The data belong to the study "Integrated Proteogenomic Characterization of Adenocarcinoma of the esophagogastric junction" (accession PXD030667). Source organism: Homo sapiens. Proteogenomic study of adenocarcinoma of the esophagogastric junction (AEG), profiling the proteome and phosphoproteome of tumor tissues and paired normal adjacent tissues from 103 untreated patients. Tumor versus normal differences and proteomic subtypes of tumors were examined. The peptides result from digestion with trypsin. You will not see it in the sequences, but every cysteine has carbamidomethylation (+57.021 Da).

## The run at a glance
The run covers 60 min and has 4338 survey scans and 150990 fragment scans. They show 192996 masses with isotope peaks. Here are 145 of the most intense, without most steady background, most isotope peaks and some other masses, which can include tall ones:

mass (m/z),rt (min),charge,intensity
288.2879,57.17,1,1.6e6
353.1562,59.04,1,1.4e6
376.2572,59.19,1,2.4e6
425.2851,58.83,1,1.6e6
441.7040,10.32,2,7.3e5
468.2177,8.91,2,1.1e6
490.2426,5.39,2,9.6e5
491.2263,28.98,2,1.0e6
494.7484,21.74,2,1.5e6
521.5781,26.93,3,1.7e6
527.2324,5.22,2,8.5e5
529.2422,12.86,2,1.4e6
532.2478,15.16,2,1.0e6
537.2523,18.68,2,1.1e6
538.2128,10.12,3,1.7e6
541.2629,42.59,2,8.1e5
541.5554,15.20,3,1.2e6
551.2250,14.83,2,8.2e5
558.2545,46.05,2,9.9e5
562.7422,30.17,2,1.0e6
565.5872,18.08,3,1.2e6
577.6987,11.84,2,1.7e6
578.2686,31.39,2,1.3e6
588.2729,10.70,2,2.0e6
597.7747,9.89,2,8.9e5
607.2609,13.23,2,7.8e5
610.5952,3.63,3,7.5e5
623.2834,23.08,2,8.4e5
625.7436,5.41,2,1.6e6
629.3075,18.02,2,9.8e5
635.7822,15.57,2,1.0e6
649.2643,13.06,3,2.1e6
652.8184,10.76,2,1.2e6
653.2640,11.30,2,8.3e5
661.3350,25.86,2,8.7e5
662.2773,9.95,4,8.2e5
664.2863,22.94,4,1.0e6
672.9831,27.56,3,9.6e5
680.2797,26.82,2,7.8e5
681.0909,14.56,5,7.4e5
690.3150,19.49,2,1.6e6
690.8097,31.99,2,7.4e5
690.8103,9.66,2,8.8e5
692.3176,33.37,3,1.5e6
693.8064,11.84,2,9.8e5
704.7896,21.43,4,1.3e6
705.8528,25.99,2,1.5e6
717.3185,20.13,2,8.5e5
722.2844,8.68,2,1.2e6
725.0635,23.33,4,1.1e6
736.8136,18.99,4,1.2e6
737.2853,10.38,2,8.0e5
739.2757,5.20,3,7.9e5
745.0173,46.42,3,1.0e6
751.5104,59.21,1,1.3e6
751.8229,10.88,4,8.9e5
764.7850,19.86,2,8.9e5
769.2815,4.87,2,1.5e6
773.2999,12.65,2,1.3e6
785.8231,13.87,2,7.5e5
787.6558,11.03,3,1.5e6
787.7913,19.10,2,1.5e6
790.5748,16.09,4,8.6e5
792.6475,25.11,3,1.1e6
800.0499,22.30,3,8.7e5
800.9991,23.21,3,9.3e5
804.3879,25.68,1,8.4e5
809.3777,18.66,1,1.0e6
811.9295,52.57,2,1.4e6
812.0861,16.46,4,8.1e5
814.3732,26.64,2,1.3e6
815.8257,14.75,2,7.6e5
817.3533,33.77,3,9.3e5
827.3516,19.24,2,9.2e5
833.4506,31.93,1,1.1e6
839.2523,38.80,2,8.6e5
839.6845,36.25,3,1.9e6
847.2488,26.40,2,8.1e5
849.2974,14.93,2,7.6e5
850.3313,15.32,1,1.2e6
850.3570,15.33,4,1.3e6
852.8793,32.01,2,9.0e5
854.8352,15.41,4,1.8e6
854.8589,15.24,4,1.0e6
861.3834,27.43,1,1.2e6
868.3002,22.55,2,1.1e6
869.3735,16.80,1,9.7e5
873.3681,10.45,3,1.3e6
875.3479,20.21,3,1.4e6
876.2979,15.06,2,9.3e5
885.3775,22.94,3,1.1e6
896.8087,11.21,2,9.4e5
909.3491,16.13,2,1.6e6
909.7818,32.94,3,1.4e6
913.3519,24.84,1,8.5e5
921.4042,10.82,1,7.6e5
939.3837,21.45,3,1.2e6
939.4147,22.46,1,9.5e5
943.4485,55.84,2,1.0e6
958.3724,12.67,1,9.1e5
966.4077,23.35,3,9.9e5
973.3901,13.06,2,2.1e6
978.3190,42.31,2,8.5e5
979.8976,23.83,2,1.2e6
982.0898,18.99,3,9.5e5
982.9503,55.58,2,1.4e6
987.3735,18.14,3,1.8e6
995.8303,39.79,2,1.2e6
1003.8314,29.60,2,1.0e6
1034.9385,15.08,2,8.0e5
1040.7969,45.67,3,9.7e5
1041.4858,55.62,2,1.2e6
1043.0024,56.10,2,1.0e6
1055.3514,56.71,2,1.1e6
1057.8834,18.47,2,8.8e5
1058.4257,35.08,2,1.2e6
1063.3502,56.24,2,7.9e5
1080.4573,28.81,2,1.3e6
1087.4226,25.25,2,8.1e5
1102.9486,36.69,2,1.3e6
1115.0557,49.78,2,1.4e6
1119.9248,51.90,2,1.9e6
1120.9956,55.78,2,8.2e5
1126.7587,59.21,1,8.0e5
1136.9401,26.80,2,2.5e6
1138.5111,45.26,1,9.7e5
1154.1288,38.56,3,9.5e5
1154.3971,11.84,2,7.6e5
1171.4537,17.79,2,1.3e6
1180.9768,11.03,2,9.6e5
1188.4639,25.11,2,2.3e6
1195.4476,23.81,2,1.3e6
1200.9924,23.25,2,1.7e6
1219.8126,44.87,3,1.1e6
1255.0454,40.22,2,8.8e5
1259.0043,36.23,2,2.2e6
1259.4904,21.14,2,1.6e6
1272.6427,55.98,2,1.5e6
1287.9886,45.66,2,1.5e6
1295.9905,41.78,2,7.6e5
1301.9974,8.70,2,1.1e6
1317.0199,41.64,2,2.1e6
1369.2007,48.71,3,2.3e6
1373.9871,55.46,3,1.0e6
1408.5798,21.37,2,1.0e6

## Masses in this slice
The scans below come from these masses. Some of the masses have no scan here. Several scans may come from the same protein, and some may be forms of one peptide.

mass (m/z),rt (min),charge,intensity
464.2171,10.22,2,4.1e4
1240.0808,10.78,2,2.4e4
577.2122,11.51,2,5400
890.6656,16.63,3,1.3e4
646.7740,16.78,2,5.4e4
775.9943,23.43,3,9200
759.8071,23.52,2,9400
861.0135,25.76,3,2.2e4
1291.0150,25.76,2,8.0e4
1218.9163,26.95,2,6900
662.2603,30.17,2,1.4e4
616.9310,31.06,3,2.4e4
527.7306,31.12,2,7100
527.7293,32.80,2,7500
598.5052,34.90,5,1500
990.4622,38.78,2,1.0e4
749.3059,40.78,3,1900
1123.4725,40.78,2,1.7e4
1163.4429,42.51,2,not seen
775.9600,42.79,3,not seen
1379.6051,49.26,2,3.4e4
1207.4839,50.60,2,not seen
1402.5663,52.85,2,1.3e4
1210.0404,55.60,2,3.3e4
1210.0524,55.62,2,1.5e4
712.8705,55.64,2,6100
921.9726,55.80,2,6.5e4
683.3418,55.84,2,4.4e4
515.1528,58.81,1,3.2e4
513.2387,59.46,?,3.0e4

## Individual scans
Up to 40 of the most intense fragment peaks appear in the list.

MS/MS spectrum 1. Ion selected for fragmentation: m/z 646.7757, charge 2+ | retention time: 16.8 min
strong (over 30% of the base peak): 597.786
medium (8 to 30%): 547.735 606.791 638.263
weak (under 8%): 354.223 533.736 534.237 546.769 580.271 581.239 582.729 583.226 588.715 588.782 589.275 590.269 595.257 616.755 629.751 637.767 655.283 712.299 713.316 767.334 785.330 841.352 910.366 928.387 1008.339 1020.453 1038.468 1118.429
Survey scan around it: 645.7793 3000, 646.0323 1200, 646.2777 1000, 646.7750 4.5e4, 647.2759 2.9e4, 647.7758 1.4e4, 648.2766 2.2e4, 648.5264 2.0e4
Candidate: KRS[Phospho]EGFSMDR - 99%
Marked peaks: 655.283 y5 | 712.299 y6 +G | 841.352 y7 +E | 1008.339 y8 +S[Phospho] | 582.729 y9++ +R | 581.239 b4 | 638.263 b5 +G | 785.330 b6 +F | 1118.429 b9 +SMD | 910.366 y8-H3PO4 | 533.736 y9-H3PO4++ | 354.223 b3-H3PO4 | 1020.453 b9-H3PO4 | 597.786 precursor-H3PO4++ | 637.767 precursor-H2O++

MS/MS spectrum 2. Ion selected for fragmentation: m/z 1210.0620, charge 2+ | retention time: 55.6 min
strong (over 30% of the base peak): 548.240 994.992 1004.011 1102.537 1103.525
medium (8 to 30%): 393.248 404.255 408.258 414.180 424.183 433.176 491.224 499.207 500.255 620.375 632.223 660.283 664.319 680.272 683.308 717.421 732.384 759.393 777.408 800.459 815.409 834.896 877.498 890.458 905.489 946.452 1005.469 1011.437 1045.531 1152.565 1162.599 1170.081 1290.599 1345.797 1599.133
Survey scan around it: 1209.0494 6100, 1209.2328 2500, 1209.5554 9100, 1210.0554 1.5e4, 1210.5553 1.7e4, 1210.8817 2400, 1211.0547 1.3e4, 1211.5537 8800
Candidate: GSST[Phospho]PPGPIAALGMPDTGPGSSSLGK - 75% / GSS[Phospho]TPPGPIAALGMPDTGPGSSSLGK - 10% / GS[Phospho]STPPGPIAALGMPDTGPGSSSLGK - 10%
Localization is not certain.
Marked peaks, taking the likeliest candidate: 404.255 y4 | 732.384 y8 | 890.458 y10 +TG | 1005.469 y11 +D | 1102.537 y12 +P | 1290.599 y14 +GM | 1004.011 y22++ | 994.992 y22-H2O++ | 1045.531 y23-H3PO4++

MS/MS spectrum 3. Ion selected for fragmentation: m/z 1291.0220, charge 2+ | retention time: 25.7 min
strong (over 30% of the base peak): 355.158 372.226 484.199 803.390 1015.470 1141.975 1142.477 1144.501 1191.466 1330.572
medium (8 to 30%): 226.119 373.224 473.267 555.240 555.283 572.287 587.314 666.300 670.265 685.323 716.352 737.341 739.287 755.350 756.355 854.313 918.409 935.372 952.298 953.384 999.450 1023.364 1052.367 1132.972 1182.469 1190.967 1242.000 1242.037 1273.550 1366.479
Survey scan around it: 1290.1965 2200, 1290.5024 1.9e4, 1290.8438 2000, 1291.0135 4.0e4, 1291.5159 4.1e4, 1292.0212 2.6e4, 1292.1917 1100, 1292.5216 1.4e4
Candidate: VTPQEEADS[Phospho]DVGEEPDSENTPQK - 99%
Marked peaks: 372.226 y3 +PQK | 473.267 y4 +T | 587.314 y5 +N | 716.352 y6 +E | 803.390 y7 +S | 918.409 y8 +D | 1015.470 y9 +P | 1144.501 y10 +E | 1273.550 y11 +E | 1330.572 y12 +G | 1190.967 y21++ | 555.283 b5 | 755.350 b7 +EA | 1141.975 y21-H3PO4++ | 1182.469 y21-NH3++ | 666.300 b6-H2O | 737.341 b7-H2O | 1242.037 precursor-H3PO4++ | 226.119 internal PQ | 355.158 internal PQE | 484.199 internal PQEE | 555.240 internal PQEEA | 670.265 internal PQEEAD | 1142.477 y21-H3PO4++ iso1 | 1191.466 y21++ iso1

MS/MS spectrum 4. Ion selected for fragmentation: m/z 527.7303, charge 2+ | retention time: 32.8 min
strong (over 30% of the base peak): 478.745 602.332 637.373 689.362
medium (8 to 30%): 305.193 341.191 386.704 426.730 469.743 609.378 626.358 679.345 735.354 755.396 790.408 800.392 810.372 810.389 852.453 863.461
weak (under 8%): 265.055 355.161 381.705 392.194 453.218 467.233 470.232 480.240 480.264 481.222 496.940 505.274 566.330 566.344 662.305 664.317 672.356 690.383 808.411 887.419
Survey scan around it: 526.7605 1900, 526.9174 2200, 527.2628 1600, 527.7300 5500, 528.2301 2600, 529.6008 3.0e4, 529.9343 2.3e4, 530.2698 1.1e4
Candidate: S[Phospho]PTSPLNMK - 99%
Marked peaks: 392.194 y3 +NMK | 505.274 y4 +L | 602.332 y5 +P | 689.362 y6 +S | 790.408 y7 +T | 265.055 b2 +S[Phospho]P | 386.704 y7-H2O++ | 355.161 b4-H3PO4 | 679.345 b7-H3PO4 | 810.389 b8-H3PO4 | 478.745 precursor-H3PO4++

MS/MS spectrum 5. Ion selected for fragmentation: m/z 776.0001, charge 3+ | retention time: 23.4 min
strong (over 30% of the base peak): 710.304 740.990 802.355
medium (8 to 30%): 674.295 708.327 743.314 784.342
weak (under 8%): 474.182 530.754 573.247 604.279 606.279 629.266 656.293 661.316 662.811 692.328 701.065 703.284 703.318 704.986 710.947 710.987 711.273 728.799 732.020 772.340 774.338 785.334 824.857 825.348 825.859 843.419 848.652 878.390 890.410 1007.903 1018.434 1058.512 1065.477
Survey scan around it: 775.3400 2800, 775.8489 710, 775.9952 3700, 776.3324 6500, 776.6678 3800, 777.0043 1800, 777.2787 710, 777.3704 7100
Candidate: no confident match

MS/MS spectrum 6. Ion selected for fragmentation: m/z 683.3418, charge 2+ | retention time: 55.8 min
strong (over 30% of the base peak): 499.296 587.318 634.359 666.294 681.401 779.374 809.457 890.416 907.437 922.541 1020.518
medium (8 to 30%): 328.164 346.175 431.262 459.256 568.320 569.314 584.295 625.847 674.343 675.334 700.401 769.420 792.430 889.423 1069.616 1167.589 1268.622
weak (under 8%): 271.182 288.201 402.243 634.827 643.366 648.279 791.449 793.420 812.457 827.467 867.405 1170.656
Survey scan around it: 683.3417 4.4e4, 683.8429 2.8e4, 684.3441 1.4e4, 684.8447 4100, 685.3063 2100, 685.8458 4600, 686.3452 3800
Candidate: PTFLQLS[Phospho]PGGLR - 99%
Marked peaks: 288.201 y2 +LR | 402.243 y4 +GG | 499.296 y5 +P | 666.294 y6 +S[Phospho] | 779.374 y7 +L | 907.437 y8 +Q | 1020.518 y9 +L | 1167.589 y10 +F | 584.295 y10++ | 1268.622 y11 +T | 634.827 y11++ | 346.175 b3 +PTF | 459.256 b4 +L | 587.318 b5 +Q | 700.401 b6 +L | 867.405 b7 +S[Phospho] | 568.320 y6-H3PO4 | 648.279 y6-H2O | 681.401 y7-H3PO4 | 809.457 y8-H3PO4 | 889.423 y8-H2O | 890.416 y8-NH3 | 922.541 y9-H3PO4 | 1069.616 y10-H3PO4 | 1170.656 y11-H3PO4 | 328.164 b3-H2O | 569.314 b5-H2O | 769.420 b7-H3PO4 | 431.262 a4 | 634.359 precursor-H3PO4++ | 674.343 precursor-H2O++

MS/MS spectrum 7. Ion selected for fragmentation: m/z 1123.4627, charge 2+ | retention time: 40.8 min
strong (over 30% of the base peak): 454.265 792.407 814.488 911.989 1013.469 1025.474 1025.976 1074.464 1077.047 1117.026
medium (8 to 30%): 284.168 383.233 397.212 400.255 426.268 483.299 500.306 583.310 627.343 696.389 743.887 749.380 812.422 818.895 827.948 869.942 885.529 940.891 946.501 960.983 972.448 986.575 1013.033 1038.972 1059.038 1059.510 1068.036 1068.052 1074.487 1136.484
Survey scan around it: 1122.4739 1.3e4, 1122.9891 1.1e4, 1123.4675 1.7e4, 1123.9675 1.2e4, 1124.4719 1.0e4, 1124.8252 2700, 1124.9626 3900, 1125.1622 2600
Candidate: APTLAELDS[Phospho]S[Phospho]ESEEETLHK - 60% / APTLAELDS[Phospho]SES[Phospho]EEETLHK - 20% / APTLAELDSS[Phospho]ES[Phospho]EEETLHK - 10%
Localization is not certain.
Marked peaks, taking the likeliest candidate: 284.168 y2 +HK | 627.343 y5 +ETL | 972.448 y8 +SEE | 383.233 b4 | 454.265 b5 +A | 583.310 b6 +E | 696.389 b7 +L | 1038.972 y18-H3PO4++ | 426.268 a5 | 1074.464 precursor-H3PO4++

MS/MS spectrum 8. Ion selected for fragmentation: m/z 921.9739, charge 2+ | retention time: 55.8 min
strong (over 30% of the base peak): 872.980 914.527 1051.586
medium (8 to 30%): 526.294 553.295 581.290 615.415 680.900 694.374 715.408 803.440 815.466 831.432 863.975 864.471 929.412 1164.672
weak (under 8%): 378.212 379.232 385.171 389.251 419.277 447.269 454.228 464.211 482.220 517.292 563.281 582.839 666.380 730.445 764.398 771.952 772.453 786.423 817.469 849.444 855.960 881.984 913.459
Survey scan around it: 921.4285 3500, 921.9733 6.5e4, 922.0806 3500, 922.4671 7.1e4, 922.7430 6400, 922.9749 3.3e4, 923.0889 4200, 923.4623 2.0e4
Candidate: DSLS[Phospho]PVLHPSDLILTR - 99%
Marked peaks: 389.251 y3 +LTR | 615.415 y5 +LI | 730.445 y6 +D | 817.469 y7 +S | 914.527 y8 +P | 1051.586 y9 +H | 526.294 y9++ | 1164.672 y10 +L | 582.839 y10++ | 680.900 y12++ +PV | 764.398 y13++ +S[Phospho] | 929.412 b8 | 517.292 y9-H2O++ | 715.408 y13-H3PO4++ | 771.952 y14-H3PO4++ | 815.466 y15-H3PO4++ | 385.171 b4-H3PO4 | 482.220 b5-H3PO4 | 581.290 b6-H3PO4 | 694.374 b7-H3PO4 | 831.432 b8-H3PO4 | 872.980 precursor-H3PO4++ | 913.459 precursor-NH3++ | 447.269 internal PVLH | 772.453 y14-H3PO4++ iso1

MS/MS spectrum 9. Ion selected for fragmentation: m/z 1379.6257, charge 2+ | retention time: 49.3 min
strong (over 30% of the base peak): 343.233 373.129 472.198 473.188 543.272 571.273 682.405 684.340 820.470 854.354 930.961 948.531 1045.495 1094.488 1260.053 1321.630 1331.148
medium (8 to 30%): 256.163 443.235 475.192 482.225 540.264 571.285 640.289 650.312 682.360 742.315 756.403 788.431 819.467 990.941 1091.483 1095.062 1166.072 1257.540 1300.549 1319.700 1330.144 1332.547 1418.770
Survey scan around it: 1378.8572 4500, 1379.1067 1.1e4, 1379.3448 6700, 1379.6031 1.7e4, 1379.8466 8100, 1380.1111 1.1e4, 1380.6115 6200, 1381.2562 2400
Candidate: not identified

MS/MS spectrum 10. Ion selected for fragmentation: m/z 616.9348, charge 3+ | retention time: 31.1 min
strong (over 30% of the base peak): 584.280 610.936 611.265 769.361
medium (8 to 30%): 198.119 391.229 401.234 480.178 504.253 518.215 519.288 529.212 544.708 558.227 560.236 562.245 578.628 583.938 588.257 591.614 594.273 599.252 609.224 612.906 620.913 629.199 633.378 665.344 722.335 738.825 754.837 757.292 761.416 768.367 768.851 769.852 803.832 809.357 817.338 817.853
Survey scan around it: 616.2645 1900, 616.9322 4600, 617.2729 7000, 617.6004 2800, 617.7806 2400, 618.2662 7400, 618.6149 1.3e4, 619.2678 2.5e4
Candidate: SKS[Phospho]MDKSDEELQFPK - 85% / SKSMDKS[Phospho]DEELQFPK - 10% / S[Phospho]KSMDKSDEELQFPK - 5%
Localization is not certain.
Marked peaks, taking the likeliest candidate: 391.229 y3 +FPK | 519.288 y4 +Q | 761.416 y6 +EL | 817.338 y13++ | 629.199 b5 | 757.292 b6 +K | 480.178 b8++ +SD | 544.708 b9++ +E | 609.224 b10++ +E | 768.367 y13-H3PO4++ | 560.236 b10-H3PO4++ | 584.280 precursor-H3PO4+++ | 610.936 precursor-H2O+++ | 611.265 precursor-NH3+++

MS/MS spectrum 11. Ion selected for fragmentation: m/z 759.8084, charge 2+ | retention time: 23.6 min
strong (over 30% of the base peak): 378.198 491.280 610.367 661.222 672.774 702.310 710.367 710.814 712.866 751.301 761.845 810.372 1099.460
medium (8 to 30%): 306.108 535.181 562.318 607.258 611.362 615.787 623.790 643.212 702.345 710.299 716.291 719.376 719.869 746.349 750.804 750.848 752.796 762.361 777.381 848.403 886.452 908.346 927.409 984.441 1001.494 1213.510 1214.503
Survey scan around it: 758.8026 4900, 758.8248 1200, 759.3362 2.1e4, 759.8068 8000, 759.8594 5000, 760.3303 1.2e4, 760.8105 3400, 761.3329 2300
Candidate: MSSDDKSKS[Phospho]NDPK - 30% / MSSDDKS[Phospho]KSNDPK - 25%
Localization is not certain.
Marked peaks, taking the likeliest candidate: 1213.510 y10 | 607.258 y10++ | 306.108 b3 +MSS | 751.301 b7 | 710.814 precursor-H3PO4++ | 750.804 precursor-H2O++ | 1214.503 y10 iso1

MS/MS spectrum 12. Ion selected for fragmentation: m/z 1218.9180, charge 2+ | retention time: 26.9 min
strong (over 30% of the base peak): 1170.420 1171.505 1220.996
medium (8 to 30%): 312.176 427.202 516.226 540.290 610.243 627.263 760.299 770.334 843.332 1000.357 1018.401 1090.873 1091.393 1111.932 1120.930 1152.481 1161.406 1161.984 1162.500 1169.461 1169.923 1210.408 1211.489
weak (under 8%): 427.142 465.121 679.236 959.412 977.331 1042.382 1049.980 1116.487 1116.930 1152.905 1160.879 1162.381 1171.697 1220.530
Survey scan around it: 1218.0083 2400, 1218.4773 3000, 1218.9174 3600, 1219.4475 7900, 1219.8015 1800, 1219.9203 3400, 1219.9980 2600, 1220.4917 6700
Candidate: GTLDEEDEEADS[Phospho]DT[Phospho]DDIDHR - 90%
Marked peaks: 312.176 y2 +HR | 427.202 y3 +D | 540.290 y4 +I | 770.334 y6 +DD | 516.226 b5 | 760.299 b7 +ED | 1018.401 b9 +EE | 1090.873 y18-H3PO4++ | 627.263 b6-H2O | 1000.357 b9-H2O | 1169.923 precursor-H3PO4++ | 1210.408 precursor-NH3++ | 1170.420 precursor-H3PO4++ iso1

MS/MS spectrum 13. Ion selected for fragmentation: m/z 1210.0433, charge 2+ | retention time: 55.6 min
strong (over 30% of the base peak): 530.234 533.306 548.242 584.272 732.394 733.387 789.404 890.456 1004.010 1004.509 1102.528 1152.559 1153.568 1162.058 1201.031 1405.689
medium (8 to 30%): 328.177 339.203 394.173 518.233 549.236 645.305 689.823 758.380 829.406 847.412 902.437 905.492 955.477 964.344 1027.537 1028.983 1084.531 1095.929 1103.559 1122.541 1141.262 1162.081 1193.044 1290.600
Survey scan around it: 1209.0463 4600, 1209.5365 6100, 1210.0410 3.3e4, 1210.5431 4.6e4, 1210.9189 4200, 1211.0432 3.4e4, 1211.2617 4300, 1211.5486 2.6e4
Candidate: GSST[Phospho]PPGPIAALGMPDTGPGSSSLGK - 45% / GSS[Phospho]TPPGPIAALGMPDTGPGSSSLGK - 25% / GS[Phospho]STPPGPIAALGMPDTGPGSSSLGK - 20%
Localization is not certain.
Marked peaks, taking the likeliest candidate: 732.394 y8 | 789.404 y9 +G | 890.456 y10 +T | 1102.528 y12 +PD | 1290.600 y14 +GM | 955.477 y21++ | 1004.010 y22++ +P | 1084.531 y12-H2O | 339.203 internal GPIA | 533.306 internal PPGPIA

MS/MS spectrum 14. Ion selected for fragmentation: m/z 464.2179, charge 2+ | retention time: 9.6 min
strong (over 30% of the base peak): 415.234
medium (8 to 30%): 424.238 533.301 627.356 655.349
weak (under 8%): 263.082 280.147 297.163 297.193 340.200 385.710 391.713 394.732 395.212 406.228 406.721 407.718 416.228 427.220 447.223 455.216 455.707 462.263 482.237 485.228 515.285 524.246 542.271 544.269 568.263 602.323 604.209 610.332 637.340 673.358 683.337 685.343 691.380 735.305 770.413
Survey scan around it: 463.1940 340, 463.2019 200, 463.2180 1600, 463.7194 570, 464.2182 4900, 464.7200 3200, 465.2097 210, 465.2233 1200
Candidate: RAS[Phospho]ASSLR - 95%
Marked peaks: 462.263 y4 | 533.301 y5 +A | 515.285 y5-H2O | 602.323 y6-H3PO4 | 673.358 y7-H3PO4 | 297.163 b3-H3PO4 | 542.271 b6-H3PO4 | 655.349 b7-H3PO4 | 735.305 b7-H2O | 415.234 precursor-H3PO4++ | 455.216 precursor-H2O++ | 455.707 precursor-NH3++

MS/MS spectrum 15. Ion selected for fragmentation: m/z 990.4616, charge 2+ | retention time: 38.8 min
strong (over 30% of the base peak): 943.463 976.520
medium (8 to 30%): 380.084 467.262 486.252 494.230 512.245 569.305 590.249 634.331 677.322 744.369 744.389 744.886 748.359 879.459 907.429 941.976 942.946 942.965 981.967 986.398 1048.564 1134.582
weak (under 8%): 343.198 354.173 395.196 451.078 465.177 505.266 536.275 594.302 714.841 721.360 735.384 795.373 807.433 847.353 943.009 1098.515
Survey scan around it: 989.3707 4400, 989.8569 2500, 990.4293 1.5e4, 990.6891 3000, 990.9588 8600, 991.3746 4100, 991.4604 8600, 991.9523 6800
Candidate: S[Phospho]PDLPNAASAPPAAAPEAPR - 90%
Marked peaks: 569.305 y5 | 879.459 y9 | 976.520 y10 +P | 1134.582 y12 +SA | 744.389 y16++ | 380.084 b3 +S[Phospho]PD | 594.302 y13-H2O++ | 735.384 y16-H2O++ | 395.196 b4-H3PO4 | 677.322 b7-H3PO4 | 748.359 b8-H3PO4 | 986.398 b10-H2O | 981.967 precursor-NH3++ | 512.245 internal PNAASA

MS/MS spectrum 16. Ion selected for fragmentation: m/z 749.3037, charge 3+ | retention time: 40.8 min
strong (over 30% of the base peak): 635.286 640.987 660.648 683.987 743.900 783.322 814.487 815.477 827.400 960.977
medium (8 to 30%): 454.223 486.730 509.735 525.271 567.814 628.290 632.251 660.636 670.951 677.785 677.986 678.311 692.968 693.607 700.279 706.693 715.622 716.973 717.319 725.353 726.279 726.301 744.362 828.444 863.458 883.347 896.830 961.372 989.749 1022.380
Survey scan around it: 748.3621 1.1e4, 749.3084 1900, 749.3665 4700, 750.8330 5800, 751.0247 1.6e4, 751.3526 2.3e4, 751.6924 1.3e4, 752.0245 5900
Candidate: APTLAELDSSES[Phospho]EEET[Phospho]LHK - 15% / APTLAELDSS[Phospho]ESEEET[Phospho]LHK - 10% / APTLAELDSS[Phospho]ES[Phospho]EEETLHK - 10% / APTLAELDS[Phospho]SESEEET[Phospho]LHK - 10%
Localization is not certain.
Marked peaks, taking the likeliest candidate: 896.830 y14++ | 783.322 y13-H3PO4++ | 883.347 y15-H3PO4++

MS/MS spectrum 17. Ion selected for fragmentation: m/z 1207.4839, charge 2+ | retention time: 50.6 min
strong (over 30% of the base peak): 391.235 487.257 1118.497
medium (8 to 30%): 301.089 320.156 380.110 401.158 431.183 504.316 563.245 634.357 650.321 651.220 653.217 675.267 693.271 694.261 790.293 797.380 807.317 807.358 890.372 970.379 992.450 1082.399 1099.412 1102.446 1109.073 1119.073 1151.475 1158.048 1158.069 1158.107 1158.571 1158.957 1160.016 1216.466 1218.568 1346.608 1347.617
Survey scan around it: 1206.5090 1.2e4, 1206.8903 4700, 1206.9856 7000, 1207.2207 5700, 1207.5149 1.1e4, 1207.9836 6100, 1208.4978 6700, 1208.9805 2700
Candidate: GVYEDENYEVGS[Phospho]DDEEIPFK - 90%
Marked peaks: 391.235 y3 +PFK | 504.316 y4 +I | 992.450 y8 | 1216.466 y10 +GS[Phospho] | 320.156 b3 +GVY | 693.271 b6 +EDE | 807.317 b7 +N | 970.379 b8 +Y | 1099.412 b9 +E | 1118.497 y10-H3PO4 | 1346.608 y12-H3PO4 | 675.267 b6-H2O | 790.293 b7-NH3 | 1082.399 b9-NH3 | 487.257 internal EIPF | 1347.617 y12-H3PO4 iso1

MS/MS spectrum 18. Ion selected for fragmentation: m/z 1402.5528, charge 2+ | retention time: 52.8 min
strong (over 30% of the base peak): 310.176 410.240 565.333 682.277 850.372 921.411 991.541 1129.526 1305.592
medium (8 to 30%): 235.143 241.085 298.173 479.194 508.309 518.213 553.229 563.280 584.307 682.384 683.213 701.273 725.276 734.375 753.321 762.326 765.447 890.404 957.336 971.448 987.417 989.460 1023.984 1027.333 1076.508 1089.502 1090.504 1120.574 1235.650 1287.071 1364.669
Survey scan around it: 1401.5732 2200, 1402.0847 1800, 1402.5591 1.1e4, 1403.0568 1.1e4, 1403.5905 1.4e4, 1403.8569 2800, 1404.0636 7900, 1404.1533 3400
Candidate: AAYGDLS[Phospho]S[Phospho]EEEEENEPESLGVVYK - 60% / AAY[Phospho]GDLSS[Phospho]EEEEENEPESLGVVYK - 15% / AAY[Phospho]GDLS[Phospho]SEEEEENEPESLGVVYK - 15%
Localization is not certain.
Marked peaks, taking the likeliest candidate: 310.176 y2 +YK | 508.309 y4 +VV | 565.333 y5 +G | 765.447 y7 +SL | 991.541 y9 +PE | 1120.574 y10 +E

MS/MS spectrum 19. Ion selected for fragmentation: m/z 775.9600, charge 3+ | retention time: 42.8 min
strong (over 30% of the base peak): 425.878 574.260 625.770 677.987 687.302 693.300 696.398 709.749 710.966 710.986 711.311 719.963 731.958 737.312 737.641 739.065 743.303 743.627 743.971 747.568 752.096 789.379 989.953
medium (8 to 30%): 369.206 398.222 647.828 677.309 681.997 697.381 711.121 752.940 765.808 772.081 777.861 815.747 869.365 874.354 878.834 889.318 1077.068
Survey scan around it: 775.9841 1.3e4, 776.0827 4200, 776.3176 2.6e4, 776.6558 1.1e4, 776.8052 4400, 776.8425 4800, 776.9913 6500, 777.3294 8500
Candidate: no peptide assigned

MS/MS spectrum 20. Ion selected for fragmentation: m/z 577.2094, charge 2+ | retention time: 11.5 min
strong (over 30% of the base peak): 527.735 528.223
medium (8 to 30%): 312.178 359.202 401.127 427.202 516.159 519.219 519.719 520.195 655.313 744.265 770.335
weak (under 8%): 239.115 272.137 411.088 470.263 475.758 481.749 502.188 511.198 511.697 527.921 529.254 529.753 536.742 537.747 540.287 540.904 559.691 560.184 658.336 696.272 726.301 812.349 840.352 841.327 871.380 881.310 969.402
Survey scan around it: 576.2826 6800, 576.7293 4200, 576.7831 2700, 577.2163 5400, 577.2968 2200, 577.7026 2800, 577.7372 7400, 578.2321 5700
Relative to scan 12, this peptide measures about 1283.42 Da lighter. Recurring here: scan 12's y2, y3, y4 and y6.
Candidate: S[Phospho]DTDDIDHR - 98%
Marked peaks: 312.178 y2 +HR | 427.202 y3 +D | 540.287 y4 +I | 655.313 y5 +D | 770.335 y6 +D | 871.380 y7 +T | 969.402 y8-NH3 | 401.127 b4-H3PO4 | 516.159 b5-H3PO4 | 744.265 b7-H3PO4 | 881.310 b8-H3PO4 | 528.223 precursor-H3PO4++

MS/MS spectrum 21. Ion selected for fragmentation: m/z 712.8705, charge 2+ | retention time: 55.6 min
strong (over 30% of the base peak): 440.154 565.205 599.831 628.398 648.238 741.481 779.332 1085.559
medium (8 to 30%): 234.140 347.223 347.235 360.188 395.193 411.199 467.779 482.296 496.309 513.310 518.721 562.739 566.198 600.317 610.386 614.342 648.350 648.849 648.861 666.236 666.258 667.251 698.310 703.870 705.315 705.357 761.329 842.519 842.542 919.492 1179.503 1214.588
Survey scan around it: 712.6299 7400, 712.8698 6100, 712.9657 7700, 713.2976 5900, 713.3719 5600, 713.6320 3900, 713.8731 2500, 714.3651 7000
Candidate: EPIY[Phospho]TLPAIISK - 99%
Marked peaks: 234.140 y2 +SK | 347.235 y3 +I | 628.398 y6 +PAI | 741.481 y7 +L | 842.542 y8 +T | 1085.559 y9 +Y[Phospho] | 599.831 y10++ +I | 648.350 y11++ +P | 610.386 y6-H2O | 565.205 b4-H2O | 666.258 b5-H2O | 779.332 b6-H2O | 703.870 precursor-H2O++ | 482.296 internal PAIIS | 648.849 y11++ iso1

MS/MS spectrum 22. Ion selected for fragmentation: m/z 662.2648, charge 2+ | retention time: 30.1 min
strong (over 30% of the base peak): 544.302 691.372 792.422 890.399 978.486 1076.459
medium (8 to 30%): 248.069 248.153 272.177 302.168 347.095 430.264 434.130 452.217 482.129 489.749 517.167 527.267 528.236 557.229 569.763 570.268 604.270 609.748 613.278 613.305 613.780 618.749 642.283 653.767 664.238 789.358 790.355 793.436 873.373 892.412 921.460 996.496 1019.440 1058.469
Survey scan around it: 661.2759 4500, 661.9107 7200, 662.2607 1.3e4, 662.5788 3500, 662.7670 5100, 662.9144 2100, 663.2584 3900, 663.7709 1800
Candidate: SCGETFNSIT[Phospho]K - 50% / SCGETFNS[Phospho]ITK - 45%
Localization is not certain.
Marked peaks, taking the likeliest candidate: 528.236 y4 | 642.283 y5 +N | 789.358 y6 +F | 890.399 y7 +T | 1019.440 y8 +E | 1076.459 y9 +G | 618.749 y10++ +C | 248.069 b2 +SC | 434.130 b4 +GE | 430.264 y4-H3PO4 | 544.302 y5-H3PO4 | 691.372 y6-H3PO4 | 792.422 y7-H3PO4 | 873.373 y7-NH3 | 921.460 y8-H3PO4 | 978.486 y9-H3PO4 | 489.749 y9-H3PO4++ | 569.763 y10-H3PO4++ | 609.748 y10-H2O++ | 517.167 b5-H2O | 664.238 b6-H2O | 613.278 precursor-H3PO4++ | 570.268 y10-H3PO4++ iso1 | 613.780 precursor-H3PO4++ iso1

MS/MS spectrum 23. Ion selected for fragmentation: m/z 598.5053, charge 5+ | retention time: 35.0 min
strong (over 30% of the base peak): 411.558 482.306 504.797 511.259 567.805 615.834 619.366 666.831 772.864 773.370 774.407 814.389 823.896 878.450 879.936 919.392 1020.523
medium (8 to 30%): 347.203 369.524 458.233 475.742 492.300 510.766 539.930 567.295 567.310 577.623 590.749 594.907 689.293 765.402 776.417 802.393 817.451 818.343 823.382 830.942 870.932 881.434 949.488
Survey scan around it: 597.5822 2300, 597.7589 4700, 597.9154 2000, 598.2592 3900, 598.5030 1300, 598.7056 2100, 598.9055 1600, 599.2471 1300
Candidate: HVVRPPPRS[Phospho]PEPDTLPLAAGSDHPLPR - 90%
Marked peaks: 482.306 y4 | 619.366 y5 +H | 878.450 y8 +GSD | 949.488 y9 +A | 1020.523 y10 +A | 510.766 y10++ | 567.310 y11++ +L | 615.834 y12++ +P | 492.300 b4 | 369.524 b9+++ | 666.831 b11++ +PE | 772.864 b13++ +PD | 823.382 b14++ +T | 879.936 b15++ +L | 504.797 b9-H3PO4++ | 774.407 b14-H3PO4++ | 814.389 b14-H2O++ | 830.942 b15-H3PO4++ | 870.932 b15-H2O++ | 594.907 precursor-H2O^5 | 773.370 b13++ iso1

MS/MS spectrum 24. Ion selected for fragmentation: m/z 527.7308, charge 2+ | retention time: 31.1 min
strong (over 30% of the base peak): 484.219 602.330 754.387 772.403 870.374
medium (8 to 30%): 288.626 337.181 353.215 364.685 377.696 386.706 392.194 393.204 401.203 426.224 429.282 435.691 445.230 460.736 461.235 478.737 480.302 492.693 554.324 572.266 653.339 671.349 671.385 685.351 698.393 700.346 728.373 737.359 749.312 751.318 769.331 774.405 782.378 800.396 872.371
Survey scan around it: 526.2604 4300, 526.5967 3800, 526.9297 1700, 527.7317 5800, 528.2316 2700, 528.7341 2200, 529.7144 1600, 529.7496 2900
Candidate: SPTS[Phospho]PLNMK - 99%
Marked peaks: 392.194 y3 +NMK | 602.330 y5 +PL | 769.331 y6 +S[Phospho] | 870.374 y7 +T | 435.691 y7++ | 484.219 y8++ +P | 671.349 y6-H3PO4 | 751.318 y6-H2O | 772.403 y7-H3PO4 | 386.706 y7-H3PO4++

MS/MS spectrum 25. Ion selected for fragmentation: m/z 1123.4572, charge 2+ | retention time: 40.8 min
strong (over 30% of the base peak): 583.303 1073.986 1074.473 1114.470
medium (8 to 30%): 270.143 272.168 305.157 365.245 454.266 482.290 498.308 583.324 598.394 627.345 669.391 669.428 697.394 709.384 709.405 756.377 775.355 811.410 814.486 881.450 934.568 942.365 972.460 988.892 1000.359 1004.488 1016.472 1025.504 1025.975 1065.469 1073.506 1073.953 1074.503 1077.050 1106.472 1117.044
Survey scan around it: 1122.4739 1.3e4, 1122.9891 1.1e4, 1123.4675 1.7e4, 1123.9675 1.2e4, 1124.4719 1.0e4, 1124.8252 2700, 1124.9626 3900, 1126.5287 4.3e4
Candidate: APTLAELDS[Phospho]S[Phospho]ESEEETLHK - 80%
Marked peaks: 498.308 y4 | 627.345 y5 +E | 756.377 y6 +E | 972.460 y8 +SE | 988.892 y16++ | 270.143 b3 +APT | 454.266 b5 +LA | 583.303 b6 +E | 811.410 b8 +LD | 1074.473 precursor-H3PO4++

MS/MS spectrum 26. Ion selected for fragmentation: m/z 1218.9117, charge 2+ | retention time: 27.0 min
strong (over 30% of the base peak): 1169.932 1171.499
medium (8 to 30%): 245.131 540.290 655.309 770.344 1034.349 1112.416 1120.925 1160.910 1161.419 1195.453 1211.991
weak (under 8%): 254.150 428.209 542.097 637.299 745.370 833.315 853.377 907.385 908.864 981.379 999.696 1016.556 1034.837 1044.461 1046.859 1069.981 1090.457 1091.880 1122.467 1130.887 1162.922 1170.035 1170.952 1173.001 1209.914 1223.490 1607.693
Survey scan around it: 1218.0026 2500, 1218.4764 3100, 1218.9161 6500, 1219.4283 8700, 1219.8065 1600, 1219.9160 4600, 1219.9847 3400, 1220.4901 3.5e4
Against scan 20, the neutral mass is about 1283.40 Da heavier. The peaks in common include that scan's y4, y5 and y6.
Candidate: GTLDEEDEEADS[Phospho]DT[Phospho]DDIDHR - 90%
Marked peaks: 540.290 y4 | 655.309 y5 +D | 770.344 y6 +D | 637.299 y5-H2O | 853.377 y7-H3PO4 | 1034.349 y17-H3PO4++ | 1130.887 y18-H2O++ | 254.150 b3-H2O | 1169.932 precursor-H3PO4++ | 1209.914 precursor-H2O++

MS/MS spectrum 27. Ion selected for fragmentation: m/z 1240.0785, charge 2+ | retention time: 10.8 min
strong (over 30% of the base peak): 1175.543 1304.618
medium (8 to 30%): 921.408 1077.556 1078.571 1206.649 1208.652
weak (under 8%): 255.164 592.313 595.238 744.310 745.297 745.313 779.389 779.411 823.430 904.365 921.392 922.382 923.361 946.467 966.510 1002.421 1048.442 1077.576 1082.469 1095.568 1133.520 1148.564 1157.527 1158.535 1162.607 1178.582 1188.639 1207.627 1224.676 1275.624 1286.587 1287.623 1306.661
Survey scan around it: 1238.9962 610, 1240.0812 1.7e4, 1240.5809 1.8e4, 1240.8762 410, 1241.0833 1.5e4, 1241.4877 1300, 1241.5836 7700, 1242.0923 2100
Candidate: no confident match

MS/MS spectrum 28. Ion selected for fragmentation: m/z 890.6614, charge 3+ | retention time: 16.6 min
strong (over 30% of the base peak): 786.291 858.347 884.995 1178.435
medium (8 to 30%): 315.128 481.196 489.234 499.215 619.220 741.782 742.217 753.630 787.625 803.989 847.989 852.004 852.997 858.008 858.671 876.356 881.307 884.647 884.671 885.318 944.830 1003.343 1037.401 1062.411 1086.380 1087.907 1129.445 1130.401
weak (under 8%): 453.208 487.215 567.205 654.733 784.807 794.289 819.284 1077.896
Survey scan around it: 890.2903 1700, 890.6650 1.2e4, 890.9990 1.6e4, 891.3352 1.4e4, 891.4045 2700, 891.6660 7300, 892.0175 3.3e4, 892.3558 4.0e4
Candidate: EGQPSPADEKGNDS[Phospho]DGEGESDDPEK as its M+1 isotope - 25%
Marked peaks: 876.356 y8 | 1062.411 y10 +GE | 315.128 b3 +EGQ | 499.215 b5 +PS | 858.347 y8-H2O | 481.196 b5-H2O | 884.671 precursor-NH3+++

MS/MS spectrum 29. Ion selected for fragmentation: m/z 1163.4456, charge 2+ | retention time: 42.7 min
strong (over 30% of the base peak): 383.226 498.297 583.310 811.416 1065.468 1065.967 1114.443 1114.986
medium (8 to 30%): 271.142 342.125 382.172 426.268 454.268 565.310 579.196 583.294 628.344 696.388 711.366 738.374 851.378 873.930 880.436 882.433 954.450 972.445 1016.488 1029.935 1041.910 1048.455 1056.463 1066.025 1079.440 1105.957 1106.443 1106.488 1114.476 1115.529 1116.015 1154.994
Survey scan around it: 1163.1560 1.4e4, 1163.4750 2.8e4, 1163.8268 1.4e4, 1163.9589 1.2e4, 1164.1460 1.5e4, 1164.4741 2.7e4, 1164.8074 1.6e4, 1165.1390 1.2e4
Candidate: APTLAELDS[Phospho]S[Phospho]ES[Phospho]EEETLHK - 40% / APTLAELDS[Phospho]S[Phospho]ESEEET[Phospho]LHK - 30%
Localization is not certain.
Marked peaks, taking the likeliest candidate: 498.297 y4 | 383.226 b4 | 454.268 b5 +A | 583.310 b6 +E | 696.388 b7 +L | 811.416 b8 +D | 738.374 y6-H2O | 954.450 y8-H3PO4 | 880.436 b9-H3PO4 | 426.268 a5 | 1114.443 precursor-H3PO4++

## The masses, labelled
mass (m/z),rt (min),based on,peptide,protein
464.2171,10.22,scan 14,RAS[Phospho]ASSLR,ARHGAP42
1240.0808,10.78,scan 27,no label,-
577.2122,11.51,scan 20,S[Phospho]DTDDIDHR,GPN1
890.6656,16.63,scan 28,EGQPSPADEKGNDS[Phospho]DGEGESDDPEK as its M+1 isotope (only a guess),"VPS4B, if the peptide is right"
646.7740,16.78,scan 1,KRS[Phospho]EGFSMDR,HDGFL2
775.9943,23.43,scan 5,no label,-
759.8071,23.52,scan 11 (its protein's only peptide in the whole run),MSSDDKSKS[Phospho]NDPK (only a guess),"LELP1, if the peptide is right (rests on one peptide)"
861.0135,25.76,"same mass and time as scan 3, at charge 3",VTPQEEADS[Phospho]DVGEEPDSENTPQK,FGD3
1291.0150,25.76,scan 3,VTPQEEADS[Phospho]DVGEEPDSENTPQK,FGD3
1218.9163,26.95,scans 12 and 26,GTLDEEDEEADS[Phospho]DT[Phospho]DDIDHR,GPN1
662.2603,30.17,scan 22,SCGETFNSIT[Phospho]K (site uncertain),FGD3
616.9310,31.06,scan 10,SKS[Phospho]MDKSDEELQFPK (site uncertain),SPIRE1
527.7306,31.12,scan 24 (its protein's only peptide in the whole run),SPTS[Phospho]PLNMK,SMARCA1 (rests on one peptide)
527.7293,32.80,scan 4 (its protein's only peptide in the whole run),S[Phospho]PTSPLNMK,SMARCA1 (rests on one peptide)
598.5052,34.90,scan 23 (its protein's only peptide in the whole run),HVVRPPPRS[Phospho]PEPDTLPLAAGSDHPLPR,FBXL19 (rests on one peptide)
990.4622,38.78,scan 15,S[Phospho]PDLPNAASAPPAAAPEAPR,PPM1J
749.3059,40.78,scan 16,APTLAELDSSES[Phospho]EEET[Phospho]LHK (only a guess),"SPIRE1, if the peptide is right"
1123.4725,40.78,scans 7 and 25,APTLAELDS[Phospho]S[Phospho]ESEEETLHK (uncertain),"SPIRE1, if the peptide is right"
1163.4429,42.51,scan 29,APTLAELDS[Phospho]S[Phospho]ES[Phospho]EEETLHK (only a guess),"SPIRE1, if the peptide is right"
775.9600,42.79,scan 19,no label,-
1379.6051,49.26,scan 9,no label,-
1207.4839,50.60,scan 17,GVYEDENYEVGS[Phospho]DDEEIPFK,RNF113A
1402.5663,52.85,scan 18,AAYGDLS[Phospho]S[Phospho]EEEEENEPESLGVVYK (site uncertain),RNF113A
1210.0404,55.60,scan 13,GSST[Phospho]PPGPIAALGMPDTGPGSSSLGK (site uncertain),FGD3
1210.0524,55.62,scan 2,GSST[Phospho]PPGPIAALGMPDTGPGSSSLGK (site uncertain),FGD3
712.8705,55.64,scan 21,EPIY[Phospho]TLPAIISK,ARHGAP42
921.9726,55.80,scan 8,DSLS[Phospho]PVLHPSDLILTR,GPN1
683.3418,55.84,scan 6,PTFLQLS[Phospho]PGGLR,PPM1J
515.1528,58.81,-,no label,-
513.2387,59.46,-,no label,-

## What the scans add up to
- Scans 2, 3, 13 and 22: 3 peptides of FYVE, RhoGEF and PH domain-containing protein 3 (FGD3, Q5JSP0). These scans cover residues 6-31, 120-142 and 540-550 of its 725 residues.
- Scans 6 and 15: 2 peptides of Protein phosphatase 1J (PPM1J, Q5JR12). These scans cover residues 25-44 and 70-81 of its 505 residues.
- Scans 7 and 10: 2 peptides of Protein spire homolog 1 (SPIRE1, Q08AE8). These scans cover residues 456-474 and 676-690 of its 756 residues. Scans 16, 25 and 29 may belong here too.
- Scans 8, 12, 20 and 26: 3 peptides of GPN-loop GTPase 1 (GPN1, Q9HCN4). These scans cover residues 311-346 of its 374 residues.
- Scans 14 and 21: 2 peptides of Rho GTPase-activating protein 42 (ARHGAP42, A6NI28). These scans cover residues 373-384 and 732-739 of its 874 residues.
- Scans 17 and 18: 2 peptides of E3 ubiquitin-protein ligase RNF113A (RNF113A, O15541). These scans cover residues 78-101 and 242-261 of its 343 residues.